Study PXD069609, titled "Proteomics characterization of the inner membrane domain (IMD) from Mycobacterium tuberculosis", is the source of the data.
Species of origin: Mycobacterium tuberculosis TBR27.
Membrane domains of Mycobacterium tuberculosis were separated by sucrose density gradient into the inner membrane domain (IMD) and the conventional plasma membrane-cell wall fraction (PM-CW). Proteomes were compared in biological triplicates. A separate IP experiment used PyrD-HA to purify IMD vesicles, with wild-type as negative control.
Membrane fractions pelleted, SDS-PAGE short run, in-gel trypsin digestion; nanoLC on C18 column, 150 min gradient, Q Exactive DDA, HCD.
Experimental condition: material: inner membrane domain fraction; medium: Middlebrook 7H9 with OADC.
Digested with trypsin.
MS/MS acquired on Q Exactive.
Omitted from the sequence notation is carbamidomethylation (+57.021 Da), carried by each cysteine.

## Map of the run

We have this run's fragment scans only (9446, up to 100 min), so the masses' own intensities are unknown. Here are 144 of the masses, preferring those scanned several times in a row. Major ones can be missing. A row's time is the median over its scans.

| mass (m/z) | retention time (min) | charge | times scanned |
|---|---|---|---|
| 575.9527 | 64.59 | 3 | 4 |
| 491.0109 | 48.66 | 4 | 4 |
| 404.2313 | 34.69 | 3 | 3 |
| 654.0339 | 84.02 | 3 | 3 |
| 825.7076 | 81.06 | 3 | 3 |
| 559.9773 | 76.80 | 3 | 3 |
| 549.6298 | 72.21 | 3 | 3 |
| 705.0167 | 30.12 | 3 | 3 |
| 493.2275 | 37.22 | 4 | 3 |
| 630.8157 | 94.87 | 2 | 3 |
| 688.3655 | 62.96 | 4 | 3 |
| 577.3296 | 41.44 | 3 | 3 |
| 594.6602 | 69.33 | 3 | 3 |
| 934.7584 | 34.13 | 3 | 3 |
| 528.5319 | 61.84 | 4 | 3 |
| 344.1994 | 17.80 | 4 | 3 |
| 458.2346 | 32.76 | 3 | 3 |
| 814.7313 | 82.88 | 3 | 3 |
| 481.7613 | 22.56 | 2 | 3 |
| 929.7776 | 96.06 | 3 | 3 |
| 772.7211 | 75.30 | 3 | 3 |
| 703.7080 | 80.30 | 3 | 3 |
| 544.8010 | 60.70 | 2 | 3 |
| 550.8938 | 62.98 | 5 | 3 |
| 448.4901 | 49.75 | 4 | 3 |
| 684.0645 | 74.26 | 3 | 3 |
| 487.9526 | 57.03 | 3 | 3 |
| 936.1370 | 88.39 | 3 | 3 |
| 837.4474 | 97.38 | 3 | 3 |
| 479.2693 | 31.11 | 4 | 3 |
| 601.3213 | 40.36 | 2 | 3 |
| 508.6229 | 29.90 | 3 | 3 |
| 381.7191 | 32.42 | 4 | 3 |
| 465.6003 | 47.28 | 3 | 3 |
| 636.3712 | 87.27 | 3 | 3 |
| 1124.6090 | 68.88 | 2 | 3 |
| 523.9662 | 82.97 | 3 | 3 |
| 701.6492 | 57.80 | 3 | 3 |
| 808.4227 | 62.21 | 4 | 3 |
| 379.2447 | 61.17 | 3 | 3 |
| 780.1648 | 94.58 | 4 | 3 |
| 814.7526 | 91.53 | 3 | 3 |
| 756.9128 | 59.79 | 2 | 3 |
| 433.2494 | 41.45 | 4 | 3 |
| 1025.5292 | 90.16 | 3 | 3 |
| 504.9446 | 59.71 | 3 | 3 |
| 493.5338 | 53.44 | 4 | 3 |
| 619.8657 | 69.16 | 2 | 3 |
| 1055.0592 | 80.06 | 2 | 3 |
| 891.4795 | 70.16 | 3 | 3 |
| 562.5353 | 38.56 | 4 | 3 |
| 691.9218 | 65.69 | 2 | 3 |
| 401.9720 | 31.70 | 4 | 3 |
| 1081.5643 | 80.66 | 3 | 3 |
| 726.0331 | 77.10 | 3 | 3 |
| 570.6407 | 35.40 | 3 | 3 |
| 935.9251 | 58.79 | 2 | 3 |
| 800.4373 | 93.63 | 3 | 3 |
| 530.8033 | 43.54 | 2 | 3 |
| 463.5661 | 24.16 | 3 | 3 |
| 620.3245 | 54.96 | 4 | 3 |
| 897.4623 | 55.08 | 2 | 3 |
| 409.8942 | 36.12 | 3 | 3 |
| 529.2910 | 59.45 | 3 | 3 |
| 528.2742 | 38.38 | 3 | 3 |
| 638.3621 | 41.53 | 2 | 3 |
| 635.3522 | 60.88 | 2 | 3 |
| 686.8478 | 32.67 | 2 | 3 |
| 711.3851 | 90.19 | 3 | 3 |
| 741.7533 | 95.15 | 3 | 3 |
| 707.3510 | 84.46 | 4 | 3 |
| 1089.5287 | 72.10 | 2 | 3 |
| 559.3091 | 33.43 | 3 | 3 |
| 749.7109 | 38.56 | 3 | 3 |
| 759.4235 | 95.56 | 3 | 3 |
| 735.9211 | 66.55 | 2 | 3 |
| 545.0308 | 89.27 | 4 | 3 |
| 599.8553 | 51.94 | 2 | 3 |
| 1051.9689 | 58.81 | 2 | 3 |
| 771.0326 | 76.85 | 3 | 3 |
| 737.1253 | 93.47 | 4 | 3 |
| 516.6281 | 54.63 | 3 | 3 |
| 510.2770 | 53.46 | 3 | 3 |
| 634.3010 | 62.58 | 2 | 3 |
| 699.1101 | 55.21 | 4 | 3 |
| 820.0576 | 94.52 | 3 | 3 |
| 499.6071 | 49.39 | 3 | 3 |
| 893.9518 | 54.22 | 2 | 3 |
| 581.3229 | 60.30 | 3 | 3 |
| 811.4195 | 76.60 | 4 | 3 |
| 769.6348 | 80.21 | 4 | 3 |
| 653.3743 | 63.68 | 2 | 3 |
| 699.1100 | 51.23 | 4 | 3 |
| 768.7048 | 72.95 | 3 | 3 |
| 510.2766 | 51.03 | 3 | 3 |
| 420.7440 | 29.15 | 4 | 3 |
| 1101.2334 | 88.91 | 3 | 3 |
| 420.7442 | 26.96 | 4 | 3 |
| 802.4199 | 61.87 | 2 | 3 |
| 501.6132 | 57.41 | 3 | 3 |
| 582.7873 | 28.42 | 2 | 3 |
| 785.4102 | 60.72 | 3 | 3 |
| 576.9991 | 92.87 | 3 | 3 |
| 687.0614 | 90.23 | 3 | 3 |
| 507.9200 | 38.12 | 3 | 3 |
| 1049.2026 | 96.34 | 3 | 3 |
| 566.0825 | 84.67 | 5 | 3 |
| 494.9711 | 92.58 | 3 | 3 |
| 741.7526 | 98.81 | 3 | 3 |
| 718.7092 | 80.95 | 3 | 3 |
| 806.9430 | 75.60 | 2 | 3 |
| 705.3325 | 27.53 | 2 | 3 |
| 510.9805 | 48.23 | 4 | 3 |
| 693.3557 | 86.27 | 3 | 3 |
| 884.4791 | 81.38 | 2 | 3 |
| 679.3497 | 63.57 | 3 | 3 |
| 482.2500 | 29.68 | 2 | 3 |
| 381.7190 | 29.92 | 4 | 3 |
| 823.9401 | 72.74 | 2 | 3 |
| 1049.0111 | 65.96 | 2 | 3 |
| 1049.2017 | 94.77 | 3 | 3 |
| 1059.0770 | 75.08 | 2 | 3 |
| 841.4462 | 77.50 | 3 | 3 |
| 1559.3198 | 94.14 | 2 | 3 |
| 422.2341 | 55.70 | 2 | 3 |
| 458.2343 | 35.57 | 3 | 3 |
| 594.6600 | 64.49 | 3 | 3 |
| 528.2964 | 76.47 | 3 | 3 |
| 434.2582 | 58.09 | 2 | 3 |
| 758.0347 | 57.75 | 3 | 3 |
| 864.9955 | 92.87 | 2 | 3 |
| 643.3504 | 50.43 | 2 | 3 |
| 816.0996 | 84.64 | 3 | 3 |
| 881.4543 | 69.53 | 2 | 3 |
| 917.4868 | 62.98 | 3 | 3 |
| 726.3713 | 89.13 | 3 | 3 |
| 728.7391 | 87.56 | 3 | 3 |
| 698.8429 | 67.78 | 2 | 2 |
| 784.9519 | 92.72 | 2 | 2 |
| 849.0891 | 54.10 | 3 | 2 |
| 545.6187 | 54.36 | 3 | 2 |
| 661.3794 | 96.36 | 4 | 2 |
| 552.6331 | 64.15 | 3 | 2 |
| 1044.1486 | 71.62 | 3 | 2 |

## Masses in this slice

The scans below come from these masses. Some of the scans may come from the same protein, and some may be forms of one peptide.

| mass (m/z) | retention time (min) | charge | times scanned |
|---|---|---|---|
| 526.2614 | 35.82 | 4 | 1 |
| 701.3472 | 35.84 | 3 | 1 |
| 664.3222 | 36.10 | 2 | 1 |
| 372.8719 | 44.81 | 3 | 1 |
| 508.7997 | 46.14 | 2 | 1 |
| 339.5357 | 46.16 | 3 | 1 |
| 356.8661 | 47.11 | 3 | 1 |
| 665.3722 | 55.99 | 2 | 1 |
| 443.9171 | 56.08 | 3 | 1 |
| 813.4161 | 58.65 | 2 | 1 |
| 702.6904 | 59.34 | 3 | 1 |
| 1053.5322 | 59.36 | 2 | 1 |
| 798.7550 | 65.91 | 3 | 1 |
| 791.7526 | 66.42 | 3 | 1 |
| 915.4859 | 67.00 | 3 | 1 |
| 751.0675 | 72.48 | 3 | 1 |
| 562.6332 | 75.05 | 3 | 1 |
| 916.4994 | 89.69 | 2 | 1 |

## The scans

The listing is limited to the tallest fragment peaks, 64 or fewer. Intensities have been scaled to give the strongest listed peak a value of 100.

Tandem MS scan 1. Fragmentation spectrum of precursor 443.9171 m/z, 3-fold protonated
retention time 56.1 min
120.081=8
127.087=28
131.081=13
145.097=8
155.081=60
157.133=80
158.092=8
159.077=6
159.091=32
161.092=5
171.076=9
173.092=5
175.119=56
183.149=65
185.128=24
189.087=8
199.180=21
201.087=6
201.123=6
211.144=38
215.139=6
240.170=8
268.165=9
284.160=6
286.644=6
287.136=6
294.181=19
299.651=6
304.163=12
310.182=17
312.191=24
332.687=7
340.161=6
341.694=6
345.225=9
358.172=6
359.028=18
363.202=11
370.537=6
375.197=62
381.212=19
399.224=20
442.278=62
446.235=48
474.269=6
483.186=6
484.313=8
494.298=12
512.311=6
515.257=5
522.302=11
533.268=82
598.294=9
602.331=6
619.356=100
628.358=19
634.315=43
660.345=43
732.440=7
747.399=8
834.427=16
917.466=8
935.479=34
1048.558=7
Best hit: ALPLTSLTSAAER
Certainty: 99%
Protein: PPE family protein PPE18 (PPE18, L7N675)
Annotation:
mz,ion
175.12,y1
304.16,y2
375.20,y3
446.24,y4
533.27,y5
634.32,y6
747.40,y7
834.43,y8
935.48,y9
1048.56,y10
185.13,b2
158.09,y1-NH3
287.14,y2-NH3
358.17,y3-NH3
515.26,y5-H2O
917.47,y9-H2O
157.13,a2
294.18,int(PLT-H2O)
312.19,int(PLT)
399.22,int(PLTS)
512.31,int(PLTSL)
Another precursor seems to contribute: SGLWPGLR (2+, m/z 443.25): y3 345.23, y4 442.28, b6 598.29, y5 628.36

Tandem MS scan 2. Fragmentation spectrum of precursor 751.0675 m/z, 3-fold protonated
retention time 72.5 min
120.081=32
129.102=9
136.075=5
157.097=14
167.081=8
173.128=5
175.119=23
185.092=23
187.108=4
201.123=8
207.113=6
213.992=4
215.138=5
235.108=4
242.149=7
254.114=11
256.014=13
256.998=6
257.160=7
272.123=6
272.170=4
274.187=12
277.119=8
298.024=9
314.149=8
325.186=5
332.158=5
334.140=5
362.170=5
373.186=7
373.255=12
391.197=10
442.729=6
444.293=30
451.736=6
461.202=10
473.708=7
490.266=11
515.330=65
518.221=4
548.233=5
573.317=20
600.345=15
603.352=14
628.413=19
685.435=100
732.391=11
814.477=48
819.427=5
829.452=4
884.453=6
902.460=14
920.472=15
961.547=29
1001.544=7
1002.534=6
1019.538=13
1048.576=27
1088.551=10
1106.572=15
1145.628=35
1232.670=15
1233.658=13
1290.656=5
Best hit: KFDVIESTVSPSFEGIAAVVR
Certainty: 99%
Protein: Uncharacterized protein Rv2226 (Rv2226, P9WLH9) (or a close relative)
Annotation:
mz,ion
175.12,y1
274.19,y2
373.26,y3
444.29,y4
515.33,y5
628.41,y6
685.44,y7
814.48,y8
961.55,y9
1048.58,y10
1145.63,y11
573.32,y11++
1232.67,y12
391.20,b3
490.27,b4
603.35,b5
732.39,b6
819.43,b7
920.47,b8
1019.54,b9
1106.57,b10
1290.66,b12
257.16,y2-NH3
373.19,b3-H2O
902.46,b8-H2O
451.74,b8-H2O++
157.10,int(SP-CO)
167.08,int(SP-H2O)
173.13,int(TV-CO)
185.09,int(SP)
187.11,int(VS)
201.12,int(TV)
207.11,int(SF-CO)
235.11,int(SF)
242.15,int(GIA)
254.11,int(SPS-H2O)
272.12,int(SPS)
277.12,int(FE)
314.15,int(PSF-H2O)
332.16,int(PSF)
334.14,int(FEG)
362.17,int(FDV)
461.20,int(PSFE)
518.22,int(PSFEG)
120.08,imm(F)
1233.66,y12 13C

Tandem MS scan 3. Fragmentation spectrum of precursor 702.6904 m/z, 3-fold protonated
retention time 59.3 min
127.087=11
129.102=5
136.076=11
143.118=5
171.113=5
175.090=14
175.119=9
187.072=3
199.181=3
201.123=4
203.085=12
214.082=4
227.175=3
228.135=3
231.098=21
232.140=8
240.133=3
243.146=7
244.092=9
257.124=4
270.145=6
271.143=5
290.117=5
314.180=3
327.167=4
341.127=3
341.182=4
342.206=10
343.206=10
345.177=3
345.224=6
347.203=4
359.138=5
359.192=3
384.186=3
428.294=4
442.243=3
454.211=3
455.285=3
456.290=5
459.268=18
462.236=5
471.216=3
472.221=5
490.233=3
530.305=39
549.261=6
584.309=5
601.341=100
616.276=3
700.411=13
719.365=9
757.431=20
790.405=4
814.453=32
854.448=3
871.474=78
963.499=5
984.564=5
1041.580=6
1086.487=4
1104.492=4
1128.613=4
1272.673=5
Best hit: AMSSLGSSLGSSGLGGGVAANLGR
Certainty: 99%
Protein: PPE family protein PPE18 (PPE18, L7N675)
Annotation:
mz,ion
175.12,y1
232.14,y2
345.22,y3
459.27,y4
530.31,y5
601.34,y6
700.41,y7
757.43,y8
814.45,y9
871.47,y10
984.56,y11
1041.58,y12
1128.61,y13
1272.67,y15
203.09,b2
290.12,b3
490.23,b5
442.24,y4-NH3
584.31,y6-NH3
854.45,y10-NH3
359.14,b4-H2O
472.22,b5-H2O
616.28,b7-H2O
1104.49,b13-H2O
175.09,a2
143.12,int(LG-CO)
171.11,int(LG)
201.12,int(SL)
228.14,int(NL)
257.12,int(AAN)
271.14,int(GGGV)
345.18,int(SSLG)
Another precursor seems to contribute: DGAPLMYDETGYAGLSDTAR (3+, m/z 701.65): b3 244.09, y3 347.20, y4 462.24, y5 549.26, y7 719.37, y8 790.41

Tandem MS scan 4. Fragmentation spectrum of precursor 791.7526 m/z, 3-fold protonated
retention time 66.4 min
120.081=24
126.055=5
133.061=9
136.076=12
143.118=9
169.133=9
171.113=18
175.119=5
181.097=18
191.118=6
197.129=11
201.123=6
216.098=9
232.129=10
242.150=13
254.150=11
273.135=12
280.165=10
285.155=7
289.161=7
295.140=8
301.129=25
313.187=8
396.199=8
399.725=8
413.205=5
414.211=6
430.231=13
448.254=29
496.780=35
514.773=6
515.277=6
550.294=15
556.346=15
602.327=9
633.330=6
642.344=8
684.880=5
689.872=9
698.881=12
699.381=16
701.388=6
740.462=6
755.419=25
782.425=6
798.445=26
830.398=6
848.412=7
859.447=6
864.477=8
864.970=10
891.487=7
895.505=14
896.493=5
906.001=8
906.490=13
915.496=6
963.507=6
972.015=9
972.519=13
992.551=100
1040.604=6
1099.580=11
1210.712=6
Best hit: VAAAAYETAYGLTVPPPVIAENR
Certainty: 99%
Protein: PPE family protein PPE18 (PPE18, L7N675) (or a close relative)
Annotation:
mz,ion
175.12,y1
289.16,y2
602.33,y5
701.39,y6
798.45,y7
399.73,y7++
895.51,y8
448.25,y8++
992.55,y9
496.78,y9++
171.11,b2
242.15,b3
313.19,b4
848.41,b9
830.40,b9-H2O
143.12,a2
169.13,int(VP-CO)
197.13,int(VP)
201.12,int(TV)
285.16,int(AAAA)
136.08,imm(Y)
896.49,y8 13C
Another precursor seems to contribute: AGMIGITQALAPGLAAK (2+, m/z 791.95): y6 556.35, y8 740.46, y11 1040.60, y13 1210.71

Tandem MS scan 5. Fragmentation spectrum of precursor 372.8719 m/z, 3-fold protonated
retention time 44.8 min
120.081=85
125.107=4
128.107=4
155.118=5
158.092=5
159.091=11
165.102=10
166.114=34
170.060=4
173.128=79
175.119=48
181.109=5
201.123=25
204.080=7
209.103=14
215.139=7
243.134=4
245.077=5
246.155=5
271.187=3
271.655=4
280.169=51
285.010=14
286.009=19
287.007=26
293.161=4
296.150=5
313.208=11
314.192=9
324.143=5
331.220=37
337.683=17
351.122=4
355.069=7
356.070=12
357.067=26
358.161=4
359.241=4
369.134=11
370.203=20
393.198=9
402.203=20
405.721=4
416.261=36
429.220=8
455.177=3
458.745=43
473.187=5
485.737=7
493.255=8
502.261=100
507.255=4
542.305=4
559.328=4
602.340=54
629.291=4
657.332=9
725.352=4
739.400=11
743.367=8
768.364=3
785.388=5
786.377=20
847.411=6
Best hit: LSIEDLDRR
Certainty: 99%
Protein: Fumarate hydratase class II (fumC, P9WN93)
Annotation:
mz,ion
175.12,y1
331.22,y2
166.11,y2++
559.33,y4
280.17,y4++
337.68,y5++
402.20,y6++
458.75,y7++
502.26,y8++
201.12,b2
158.09,y1-NH3
313.21,y2-H2O
314.19,y2-NH3
429.22,y3-NH3
542.31,y4-NH3
271.66,y4-NH3++
657.33,y5-NH3
785.39,y6-H2O
393.20,y6-H2O++
493.26,y8-H2O++
173.13,a2
215.14,int(IE-CO)
243.13,int(IE)
245.08,int(ED)
358.16,int(IED)
473.19,int(EDLD)

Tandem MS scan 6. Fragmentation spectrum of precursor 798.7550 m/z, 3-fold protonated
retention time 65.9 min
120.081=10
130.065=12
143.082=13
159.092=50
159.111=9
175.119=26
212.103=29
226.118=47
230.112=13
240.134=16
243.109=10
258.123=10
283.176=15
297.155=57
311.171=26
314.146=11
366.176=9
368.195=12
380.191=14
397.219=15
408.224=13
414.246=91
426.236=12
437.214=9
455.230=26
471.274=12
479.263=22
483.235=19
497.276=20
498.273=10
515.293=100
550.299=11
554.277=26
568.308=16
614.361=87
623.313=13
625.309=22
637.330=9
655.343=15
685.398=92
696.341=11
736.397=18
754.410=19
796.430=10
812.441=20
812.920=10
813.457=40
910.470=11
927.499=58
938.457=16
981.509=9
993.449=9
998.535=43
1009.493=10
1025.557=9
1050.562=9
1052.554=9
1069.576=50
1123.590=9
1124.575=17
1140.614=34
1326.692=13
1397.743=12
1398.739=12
Best hit: AASVGSLSVPQAWAAANQAVTPAAR
Certainty: 99%
Protein: PPE family protein PPE18 (PPE18, L7N675) (or a close relative)
Annotation:
mz,ion
175.12,y1
414.25,y4
515.29,y5
614.36,y6
685.40,y7
813.46,y8
927.50,y9
998.54,y10
1069.58,y11
1140.61,y12
1326.69,y13
143.08,b2
230.11,b3
397.22,y4-NH3
796.43,y8-NH3
910.47,y9-NH3
981.51,y10-NH3
1052.55,y11-NH3
1123.59,y12-NH3
212.10,b3-H2O
311.17,b4-H2O
368.20,b5-H2O
568.31,b7-H2O
655.34,b8-H2O
754.41,b9-H2O
1050.56,b12-H2O
226.12,int(PQ)
240.13,int(PAA)
243.11,int(NQ)
258.12,int(AW)
297.16,int(PQA)
314.15,int(ANQ)
483.24,int(PQAW)
554.28,int(PQAWA)
625.31,int(PQAWAA)
159.09,imm(W)

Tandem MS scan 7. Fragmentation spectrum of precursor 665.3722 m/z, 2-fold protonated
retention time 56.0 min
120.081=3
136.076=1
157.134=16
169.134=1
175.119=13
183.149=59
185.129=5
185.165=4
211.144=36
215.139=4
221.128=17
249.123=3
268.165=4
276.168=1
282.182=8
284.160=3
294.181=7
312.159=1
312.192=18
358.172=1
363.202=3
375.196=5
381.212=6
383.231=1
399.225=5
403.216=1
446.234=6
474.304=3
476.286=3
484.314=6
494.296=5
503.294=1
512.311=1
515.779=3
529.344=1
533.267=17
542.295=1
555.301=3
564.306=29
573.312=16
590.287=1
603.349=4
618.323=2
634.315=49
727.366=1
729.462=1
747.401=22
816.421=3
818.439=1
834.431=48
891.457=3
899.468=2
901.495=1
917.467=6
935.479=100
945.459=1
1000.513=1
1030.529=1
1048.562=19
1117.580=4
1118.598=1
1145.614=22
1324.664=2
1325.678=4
The same neutral mass as scan 1, at another charge and at about the same time. Shared peaks include scan 1's y3, y4, y5, y6, y7, y8, y9 and y10.
Best hit: ALPLTSLTSAAER
Certainty: 99%
Protein: PPE family protein PPE18 (PPE18, L7N675)
Annotation:
mz,ion
175.12,y1
375.20,y3
446.23,y4
533.27,y5
634.32,y6
747.40,y7
834.43,y8
935.48,y9
1048.56,y10
1145.61,y11
573.31,y11++
185.13,b2
282.18,b3
358.17,y3-NH3
816.42,y8-H2O
917.47,y9-H2O
515.78,y10-H2O++
564.31,y11-H2O++
157.13,a2
183.15,int(LP-CO)
211.14,int(LP)
215.14,int(LT)
294.18,int(PLT-H2O)
312.19,int(PLT)
399.23,int(PLTS)
403.22,int(TSLT)
512.31,int(PLTSL)

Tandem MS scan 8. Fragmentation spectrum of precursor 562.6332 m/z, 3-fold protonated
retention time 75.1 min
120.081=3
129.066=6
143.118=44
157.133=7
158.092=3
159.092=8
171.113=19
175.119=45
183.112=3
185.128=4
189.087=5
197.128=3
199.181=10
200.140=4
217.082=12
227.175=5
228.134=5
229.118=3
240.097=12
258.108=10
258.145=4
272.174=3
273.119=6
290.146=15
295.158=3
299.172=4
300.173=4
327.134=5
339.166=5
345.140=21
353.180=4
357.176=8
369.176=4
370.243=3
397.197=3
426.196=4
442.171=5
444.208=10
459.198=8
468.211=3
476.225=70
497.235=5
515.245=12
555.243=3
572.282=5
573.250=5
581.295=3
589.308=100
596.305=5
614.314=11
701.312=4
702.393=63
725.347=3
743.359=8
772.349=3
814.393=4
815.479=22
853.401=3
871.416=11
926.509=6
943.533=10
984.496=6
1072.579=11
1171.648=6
Best hit: AVSEQVEQLLLWDR
Certainty: 99%
Protein: Uncharacterized protein Rv2226 (Rv2226, P9WLH9) (or a close relative)
Annotation:
mz,ion
175.12,y1
290.15,y2
476.23,y3
589.31,y4
295.16,y4++
702.39,y5
815.48,y6
943.53,y7
1072.58,y8
1171.65,y9
171.11,b2
258.15,b3
515.25,b5
614.31,b6
743.36,b7
871.42,b8
984.50,b9
158.09,y1-NH3
273.12,y2-NH3
459.20,y3-NH3
572.28,y4-NH3
926.51,y7-NH3
369.18,b4-H2O
497.24,b5-H2O
596.31,b6-H2O
725.35,b7-H2O
853.40,b8-H2O
143.12,a2
189.09,int(SE-CO)
199.18,int(LL-CO)
200.14,int(QV-CO)
217.08,int(SE)
227.18,int(LL)
228.13,int(QV)
229.12,int(VE)
240.10,int(EQ-H2O)
258.11,int(EQ)
272.17,int(LW-CO)
300.17,int(LW)
327.13,int(SEQ-H2O)
339.17,int(EQV-H2O)
345.14,int(SEQ)
357.18,int(EQV)
444.21,int(VSEQ)
159.09,imm(W)

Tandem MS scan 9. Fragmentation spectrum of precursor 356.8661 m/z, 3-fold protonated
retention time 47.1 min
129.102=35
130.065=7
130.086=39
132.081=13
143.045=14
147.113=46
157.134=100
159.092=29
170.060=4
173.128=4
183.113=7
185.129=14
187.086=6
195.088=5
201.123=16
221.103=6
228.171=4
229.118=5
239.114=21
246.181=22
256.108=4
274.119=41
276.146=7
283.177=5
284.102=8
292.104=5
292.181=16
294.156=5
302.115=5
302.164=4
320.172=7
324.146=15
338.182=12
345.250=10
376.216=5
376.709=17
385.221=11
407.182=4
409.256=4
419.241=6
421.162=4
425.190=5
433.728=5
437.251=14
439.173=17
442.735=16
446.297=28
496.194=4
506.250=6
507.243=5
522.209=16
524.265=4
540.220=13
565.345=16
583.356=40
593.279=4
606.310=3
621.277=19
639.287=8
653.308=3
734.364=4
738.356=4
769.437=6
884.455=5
Best hit: ALDWHTVVK
Certainty: 99%
Protein: Fumarate hydratase class II (fumC, P9WN93)
Annotation:
mz,ion
147.11,y1
246.18,y2
345.25,y3
173.13,y3++
446.30,y4
583.36,y5
292.18,y5++
769.44,y6
385.22,y6++
884.46,y7
442.74,y7++
185.13,b2
129.10,y1-H2O
130.09,y1-NH3
228.17,y2-H2O
565.35,y5-H2O
283.18,y5-H2O++
376.22,y6-H2O++
376.71,y6-NH3++
433.73,y7-H2O++
157.13,a2
183.11,int(TV-H2O)
201.12,int(TV)
221.10,int(HT-H2O)
229.12,int(LD)
239.11,int(HT)
274.12,int(DW-CO)
302.12,int(DW)
320.17,int(HTV-H2O)
324.15,int(WH)
338.18,int(HTV)
407.18,int(WHT-H2O)
425.19,int(WHT)
437.25,int(HTVV)
439.17,int(DWH)
524.27,int(WHTV)
540.22,int(DWHT)
159.09,imm(W)

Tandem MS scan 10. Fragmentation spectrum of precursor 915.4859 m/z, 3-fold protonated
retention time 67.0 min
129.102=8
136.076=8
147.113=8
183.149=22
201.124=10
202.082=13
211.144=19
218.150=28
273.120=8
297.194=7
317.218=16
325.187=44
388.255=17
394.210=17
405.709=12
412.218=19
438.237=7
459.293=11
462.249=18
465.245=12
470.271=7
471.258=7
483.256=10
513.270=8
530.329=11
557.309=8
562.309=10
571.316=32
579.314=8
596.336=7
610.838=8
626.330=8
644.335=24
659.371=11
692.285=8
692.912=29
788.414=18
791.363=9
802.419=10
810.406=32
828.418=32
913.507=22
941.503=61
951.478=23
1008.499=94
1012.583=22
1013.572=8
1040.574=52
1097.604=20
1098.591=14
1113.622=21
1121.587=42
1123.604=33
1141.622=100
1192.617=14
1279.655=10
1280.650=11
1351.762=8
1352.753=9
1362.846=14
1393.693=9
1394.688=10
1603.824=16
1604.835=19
Best hit: RLAESSPSIVTPLNSAIGYEEAAAVAK
Certainty: 99%
Protein: Fumarate hydratase class II (fumC, P9WN93)
Annotation:
mz,ion
147.11,y1
218.15,y2
317.22,y3
388.26,y4
459.29,y5
530.33,y6
659.37,y7
788.41,y8
951.48,y9
1008.50,y10
1121.59,y11
1192.62,y12
1279.66,y13
1393.69,y14
1603.82,y16
802.42,y16++
470.27,b4
557.31,b5
644.34,b6
828.42,b8
941.50,b9
471.26,b9++
1040.57,b10
1141.62,b11
571.32,b11++
1351.76,b13
129.10,y1-H2O
201.12,y2-NH3
626.33,b6-H2O
810.41,b8-H2O
405.71,b8-H2O++
462.25,b9-H2O++
1123.60,b11-H2O
562.31,b11-H2O++
610.84,b12-H2O++
913.51,a9
1012.58,a10
1113.62,a11
183.15,int(PL-CO)
202.08,int(NS)
211.14,int(PL)
273.12,int(NSA)
325.19,int(PLN)
412.22,int(PLNS)
483.26,int(PLNSA)
596.34,int(PLNSAI)
136.08,imm(Y)
1013.57,a10 13C
1280.65,y13 13C
1352.75,b13 13C
1394.69,y14 13C
1604.84,y16 13C

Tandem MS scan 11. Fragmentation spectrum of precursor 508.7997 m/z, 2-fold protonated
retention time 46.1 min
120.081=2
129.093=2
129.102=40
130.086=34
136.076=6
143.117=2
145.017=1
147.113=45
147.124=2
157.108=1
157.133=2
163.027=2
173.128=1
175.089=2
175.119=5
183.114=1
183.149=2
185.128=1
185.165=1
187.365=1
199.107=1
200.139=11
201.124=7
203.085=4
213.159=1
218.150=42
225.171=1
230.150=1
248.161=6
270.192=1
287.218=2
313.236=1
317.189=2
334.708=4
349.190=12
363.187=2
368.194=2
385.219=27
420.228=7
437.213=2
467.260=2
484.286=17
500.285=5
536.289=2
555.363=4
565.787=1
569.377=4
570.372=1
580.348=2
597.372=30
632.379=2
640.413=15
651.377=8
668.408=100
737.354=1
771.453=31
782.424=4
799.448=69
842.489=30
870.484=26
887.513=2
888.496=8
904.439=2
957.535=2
Best hit: RLDVLAMAK
Certainty: 99%
Protein: Fumarate hydratase class II (fumC, P9WN93)
Annotation:
mz,ion
147.11,y1
218.15,y2
349.19,y3
420.23,y4
632.38,y6
270.19,b2
385.22,b3
484.29,b4
597.37,b5
668.41,b6
334.71,b6++
799.45,b7
870.48,b8
129.10,y1-H2O
130.09,y1-NH3
200.14,y2-H2O
201.12,y2-NH3
368.19,b3-NH3
467.26,b4-NH3
580.35,b5-NH3
651.38,b6-NH3
782.42,b7-NH3
569.38,a5
640.41,a6
771.45,a7
842.49,a8
500.29,precursor-NH3++
157.13,int(LA-CO)
175.09,int(AM-CO)
185.13,int(LA)
185.17,int(VL-CO)
203.09,int(AM)
213.16,int(VL)
570.37,a5 13C

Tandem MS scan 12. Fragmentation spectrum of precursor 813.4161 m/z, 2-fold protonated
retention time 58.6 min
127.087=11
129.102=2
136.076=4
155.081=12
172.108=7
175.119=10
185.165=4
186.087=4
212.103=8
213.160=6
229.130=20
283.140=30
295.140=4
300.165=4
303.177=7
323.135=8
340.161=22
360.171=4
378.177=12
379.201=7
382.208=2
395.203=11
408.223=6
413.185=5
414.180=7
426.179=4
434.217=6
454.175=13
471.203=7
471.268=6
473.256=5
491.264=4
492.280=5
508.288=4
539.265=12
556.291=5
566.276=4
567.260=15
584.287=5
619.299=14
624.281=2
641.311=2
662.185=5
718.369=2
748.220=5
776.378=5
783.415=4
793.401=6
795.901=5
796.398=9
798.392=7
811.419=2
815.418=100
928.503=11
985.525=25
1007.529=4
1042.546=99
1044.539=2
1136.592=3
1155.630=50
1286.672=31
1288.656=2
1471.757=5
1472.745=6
Best hit: GPGQMLGGLPVGQMGAR
Certainty: 99%
Protein: PPE family protein PPE18 (PPE18, L7N675)
Annotation:
mz,ion
175.12,y1
303.18,y3
434.22,y4
619.30,y6
718.37,y7
815.42,y8
928.50,y9
985.53,y10
1042.55,y11
1155.63,y12
1286.67,y13
1471.76,y15
155.08,b2
212.10,b3
340.16,b4
471.20,b5
584.29,b6
641.31,b7
811.42,b9
1007.53,b11
229.13,y2-NH3
798.39,y8-NH3
323.14,b4-NH3
454.18,b5-NH3
566.28,b6-H2O
567.26,b6-NH3
624.28,b7-NH3
793.40,b9-H2O
127.09,a2
556.29,a6
783.42,a9
186.09,int(GQ)
283.14,int(PGQ)
382.21,int(PVGQ)
414.18,int(PGQM)
1472.75,y15 13C

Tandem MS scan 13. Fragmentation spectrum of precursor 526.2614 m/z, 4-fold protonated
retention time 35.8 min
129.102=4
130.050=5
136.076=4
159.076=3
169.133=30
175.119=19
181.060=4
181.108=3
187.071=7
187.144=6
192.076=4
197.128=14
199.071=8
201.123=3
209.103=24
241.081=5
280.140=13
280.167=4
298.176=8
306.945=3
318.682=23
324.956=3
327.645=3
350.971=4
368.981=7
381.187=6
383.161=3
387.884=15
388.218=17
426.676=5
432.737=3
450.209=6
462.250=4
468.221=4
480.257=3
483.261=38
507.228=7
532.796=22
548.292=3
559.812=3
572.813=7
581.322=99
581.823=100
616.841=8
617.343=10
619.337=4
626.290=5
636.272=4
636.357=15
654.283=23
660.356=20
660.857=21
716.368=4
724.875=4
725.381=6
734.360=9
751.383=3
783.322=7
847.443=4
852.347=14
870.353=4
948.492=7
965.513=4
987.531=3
Best hit: AHATSGEESAPVTIDAAYRR
Certainty: 99%
Protein: Uncharacterized protein Rv2226 (Rv2226, P9WLH9) (or a close relative)
Annotation:
mz,ion
175.12,y1
636.36,y5
318.68,y5++
751.38,y6
432.74,y7++
965.51,y8
483.26,y8++
532.80,y9++
581.32,y10++
387.88,y10+++
616.84,y11++
660.36,y12++
724.88,y13++
209.10,b2
280.14,b3
381.19,b4
468.22,b5
654.28,b7
327.65,b7++
783.32,b8
870.35,b9
548.29,y4-NH3
734.36,y6-NH3
847.44,y7-NH3
948.49,y8-NH3
572.81,y10-NH3++
716.37,y13-NH3++
450.21,b5-H2O
507.23,b6-H2O
636.27,b7-H2O
383.16,b8-H2O++
852.35,b9-H2O
426.68,b9-H2O++
181.11,a2
626.29,a7
159.08,int(SA)
169.13,int(PV-CO)
187.07,int(GE)
197.13,int(PV)
201.12,int(VT)
280.17,int(PVT-H2O)
298.18,int(PVT)
462.25,int(AAYR)
136.08,imm(Y)
388.22,y10+++ 13C
581.82,y10++ 13C
617.34,y11++ 13C
660.86,y12++ 13C
725.38,y13++ 13C

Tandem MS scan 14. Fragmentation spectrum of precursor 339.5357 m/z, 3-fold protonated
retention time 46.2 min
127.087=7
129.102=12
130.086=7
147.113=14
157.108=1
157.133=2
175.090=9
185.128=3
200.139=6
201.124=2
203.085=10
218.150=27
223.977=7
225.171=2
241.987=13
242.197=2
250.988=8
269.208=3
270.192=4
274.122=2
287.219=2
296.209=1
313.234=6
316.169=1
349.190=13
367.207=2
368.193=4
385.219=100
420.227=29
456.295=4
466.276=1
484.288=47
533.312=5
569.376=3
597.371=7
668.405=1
Same neutral mass as scan 11, at another charge and at about the same time. Shared peaks include scan 11's b3, b4, b5, b6, y1, y2, y3 and y4.
Best hit: RLDVLAMAK
Certainty: 99%
Protein: Fumarate hydratase class II (fumC, P9WN93)
Annotation:
mz,ion
147.11,y1
218.15,y2
349.19,y3
420.23,y4
533.31,y5
270.19,b2
385.22,b3
484.29,b4
597.37,b5
668.41,b6
129.10,y1-H2O
130.09,y1-NH3
200.14,y2-H2O
201.12,y2-NH3
127.09,b2-NH3++
367.21,b3-H2O
368.19,b3-NH3
466.28,b4-H2O
242.20,a2
456.30,a4
569.38,a5
157.13,int(LA-CO)
175.09,int(AM-CO)
185.13,int(LA)
203.09,int(AM)
274.12,int(AMA)
316.17,int(LAM)

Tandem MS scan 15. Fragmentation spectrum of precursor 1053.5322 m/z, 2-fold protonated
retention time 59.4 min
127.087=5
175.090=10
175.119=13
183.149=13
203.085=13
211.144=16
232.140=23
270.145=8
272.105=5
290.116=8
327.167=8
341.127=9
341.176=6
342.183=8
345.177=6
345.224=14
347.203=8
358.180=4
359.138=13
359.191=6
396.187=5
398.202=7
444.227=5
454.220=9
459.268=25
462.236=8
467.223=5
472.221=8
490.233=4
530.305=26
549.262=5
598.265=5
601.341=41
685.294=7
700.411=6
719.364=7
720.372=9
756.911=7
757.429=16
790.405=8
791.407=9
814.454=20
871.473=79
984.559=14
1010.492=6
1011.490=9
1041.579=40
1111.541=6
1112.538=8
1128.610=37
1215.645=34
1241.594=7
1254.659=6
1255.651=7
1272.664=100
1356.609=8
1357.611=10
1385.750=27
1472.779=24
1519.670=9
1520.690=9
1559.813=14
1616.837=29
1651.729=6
The same neutral mass as scan 3, in a different charge state and at about the same time. Shared peaks include scan 3's y7, y8, y9, y10, y11, y12, y13 and y15.
Best hit: AMSSLGSSLGSSGLGGGVAANLGR
Certainty: 99%
Protein: PPE family protein PPE18 (PPE18, L7N675)
Annotation:
mz,ion
175.12,y1
232.14,y2
345.22,y3
459.27,y4
530.31,y5
601.34,y6
700.41,y7
757.43,y8
814.45,y9
871.47,y10
984.56,y11
1041.58,y12
1128.61,y13
1215.65,y14
1272.66,y15
1385.75,y16
1472.78,y17
1559.81,y18
1616.84,y19
203.09,b2
290.12,b3
490.23,b5
1254.66,y15-H2O
272.11,b3-H2O
359.14,b4-H2O
472.22,b5-H2O
175.09,a2
345.18,int(SSLG)
1255.65,y15-H2O 13C
Another precursor seems to contribute: DGAPLMYDETGYAGLSDTAR (2+, m/z 1051.97): y3 347.20, y4 462.24, y5 549.26, y7 719.36, y8 790.41, y10 1010.49, y11 1111.54

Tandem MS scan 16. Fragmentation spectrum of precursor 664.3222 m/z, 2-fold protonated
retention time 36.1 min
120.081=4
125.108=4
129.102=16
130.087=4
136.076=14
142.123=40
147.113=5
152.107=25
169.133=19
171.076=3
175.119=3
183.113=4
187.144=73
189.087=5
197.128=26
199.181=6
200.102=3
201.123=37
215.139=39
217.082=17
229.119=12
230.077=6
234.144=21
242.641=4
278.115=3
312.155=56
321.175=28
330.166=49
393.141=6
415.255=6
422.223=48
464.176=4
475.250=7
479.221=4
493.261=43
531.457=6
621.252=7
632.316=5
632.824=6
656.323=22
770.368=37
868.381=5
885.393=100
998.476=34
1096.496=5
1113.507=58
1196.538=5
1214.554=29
Best hit: LTDIDNYATSSK
Certainty: 99%
Protein: IS110 family transposase (A4S10_03476, A0AA44LQL3)
Annotation:
mz,ion
147.11,y1
234.14,y2
321.18,y3
422.22,y4
493.26,y5
656.32,y6
770.37,y7
885.39,y8
998.48,y9
1113.51,y10
1214.55,y11
215.14,b2
330.17,b3
129.10,y1-H2O
130.09,y1-NH3
475.25,y5-H2O
1196.54,y11-H2O
197.13,b2-H2O
312.16,b3-H2O
187.14,a2
171.08,int(TS-H2O)
189.09,int(TS)
201.12,int(DI-CO)
217.08,int(TD)
229.12,int(DI)
230.08,int(DN)
278.12,int(NY)
393.14,int(DNY)
464.18,int(DNYA)
136.08,imm(Y)

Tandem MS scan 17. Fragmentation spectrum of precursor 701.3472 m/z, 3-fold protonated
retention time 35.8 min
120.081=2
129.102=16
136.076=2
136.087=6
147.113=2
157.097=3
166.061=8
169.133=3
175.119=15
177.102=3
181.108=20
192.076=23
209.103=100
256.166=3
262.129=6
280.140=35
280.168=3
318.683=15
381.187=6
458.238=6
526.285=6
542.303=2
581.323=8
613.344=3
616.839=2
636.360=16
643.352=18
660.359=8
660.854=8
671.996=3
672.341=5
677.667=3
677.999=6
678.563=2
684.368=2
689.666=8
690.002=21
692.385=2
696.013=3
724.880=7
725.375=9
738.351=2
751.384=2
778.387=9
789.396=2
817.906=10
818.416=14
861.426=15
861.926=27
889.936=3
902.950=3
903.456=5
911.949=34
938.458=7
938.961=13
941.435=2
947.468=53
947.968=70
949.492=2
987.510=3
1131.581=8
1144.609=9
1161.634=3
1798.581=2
Same neutral mass as scan 13, in a different charge state and at about the same time. Recurring here: that scan's y1, y5, y5++, y6, y10++, y11++, y12++ and y13++.
Best hit: AHATSGEESAPVTIDAAYRR
Certainty: 99%
Protein: Uncharacterized protein Rv2226 (Rv2226, P9WLH9) (or a close relative)
Annotation:
mz,ion
175.12,y1
636.36,y5
318.68,y5++
751.38,y6
1161.63,y10
581.32,y10++
616.84,y11++
660.36,y12++
724.88,y13++
789.40,y14++
817.91,y15++
861.43,y16++
911.95,y17++
947.47,y18++
677.67,y19+++
209.10,b2
280.14,b3
381.19,b4
1144.61,y10-NH3
902.95,y17-H2O++
938.46,y18-H2O++
938.96,y18-NH3++
262.13,b3-H2O
181.11,a2
526.29,int(PVTID)
136.08,imm(Y)
660.85,y12++ 13C
678.00,y19+++ 13C
725.38,y13++ 13C
818.42,y15++ 13C
861.93,y16++ 13C
903.46,y17-H2O++ 13C
947.97,y18++ 13C

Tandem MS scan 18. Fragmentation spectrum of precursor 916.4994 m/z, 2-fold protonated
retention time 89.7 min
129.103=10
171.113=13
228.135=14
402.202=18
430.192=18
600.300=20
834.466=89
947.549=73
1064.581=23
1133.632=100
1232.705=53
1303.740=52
Best hit: VGGTDVAVWLGTLSTLSR
Certainty: 90%
Protein: Acyl-CoA dehydrogenase FadE27 (fadE27, I6Y3Q0)
Annotation:
mz,ion
834.47,y8
947.55,y9
1133.63,y10
1232.71,y11
1303.74,y12
430.19,b5
600.30,b7
129.10,a2
402.20,a5
171.11,int(VA)

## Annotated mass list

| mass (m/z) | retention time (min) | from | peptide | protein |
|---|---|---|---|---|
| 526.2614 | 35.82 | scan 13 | AHATSGEESAPVTIDAAYRR | Rv2226 (or a close relative) |
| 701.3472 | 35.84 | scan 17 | AHATSGEESAPVTIDAAYRR | Rv2226 (or a close relative) |
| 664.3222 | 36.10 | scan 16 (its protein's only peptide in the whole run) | LTDIDNYATSSK | IS110 family transposase (A0AA44LQL3) (rests on one peptide) |
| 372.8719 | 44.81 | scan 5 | LSIEDLDRR | fumC |
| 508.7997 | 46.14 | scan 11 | RLDVLAMAK | fumC |
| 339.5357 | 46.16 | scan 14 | RLDVLAMAK | fumC |
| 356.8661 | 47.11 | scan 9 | ALDWHTVVK | fumC |
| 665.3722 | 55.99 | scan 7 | ALPLTSLTSAAER | PPE18 |
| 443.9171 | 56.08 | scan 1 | ALPLTSLTSAAER | PPE18 |
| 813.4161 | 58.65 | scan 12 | GPGQMLGGLPVGQMGAR | PPE18 |
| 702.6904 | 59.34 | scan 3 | AMSSLGSSLGSSGLGGGVAANLGR | PPE18 |
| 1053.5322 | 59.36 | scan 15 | AMSSLGSSLGSSGLGGGVAANLGR | PPE18 |
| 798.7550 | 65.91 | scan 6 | AASVGSLSVPQAWAAANQAVTPAAR | PPE18 (or a close relative) |
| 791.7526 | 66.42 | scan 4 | VAAAAYETAYGLTVPPPVIAENR | PPE18 (or a close relative) |
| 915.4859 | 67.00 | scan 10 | RLAESSPSIVTPLNSAIGYEEAAAVAK | fumC |
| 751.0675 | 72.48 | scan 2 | KFDVIESTVSPSFEGIAAVVR | Rv2226 (or a close relative) |
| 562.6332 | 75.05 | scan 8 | AVSEQVEQLLLWDR | Rv2226 (or a close relative) |
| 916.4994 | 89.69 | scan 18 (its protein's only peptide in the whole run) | VGGTDVAVWLGTLSTLSR | fadE27 (rests on one peptide) |

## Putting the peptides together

- Scans 1, 3, 4, 6, 7, 12 and 15: 5 peptides of PPE family protein PPE18 (PPE18, L7N675). These scans cover residues 93-115 and 288-366 of its 391 residues. 2 of the peptides could also come from a close relative.
- Scans 2, 8, 13 and 17: 3 peptides of Uncharacterized protein Rv2226 (Rv2226, P9WLH9). These scans cover residues 17-37, 238-251 and 373-392 of its 513 residues. Each could also come from a close relative.
- Scans 5, 9, 10, 11 and 14: 4 peptides of Fumarate hydratase class II (fumC, P9WN93). These scans cover residues 174-182, 400-426 and 449-465 of its 474 residues.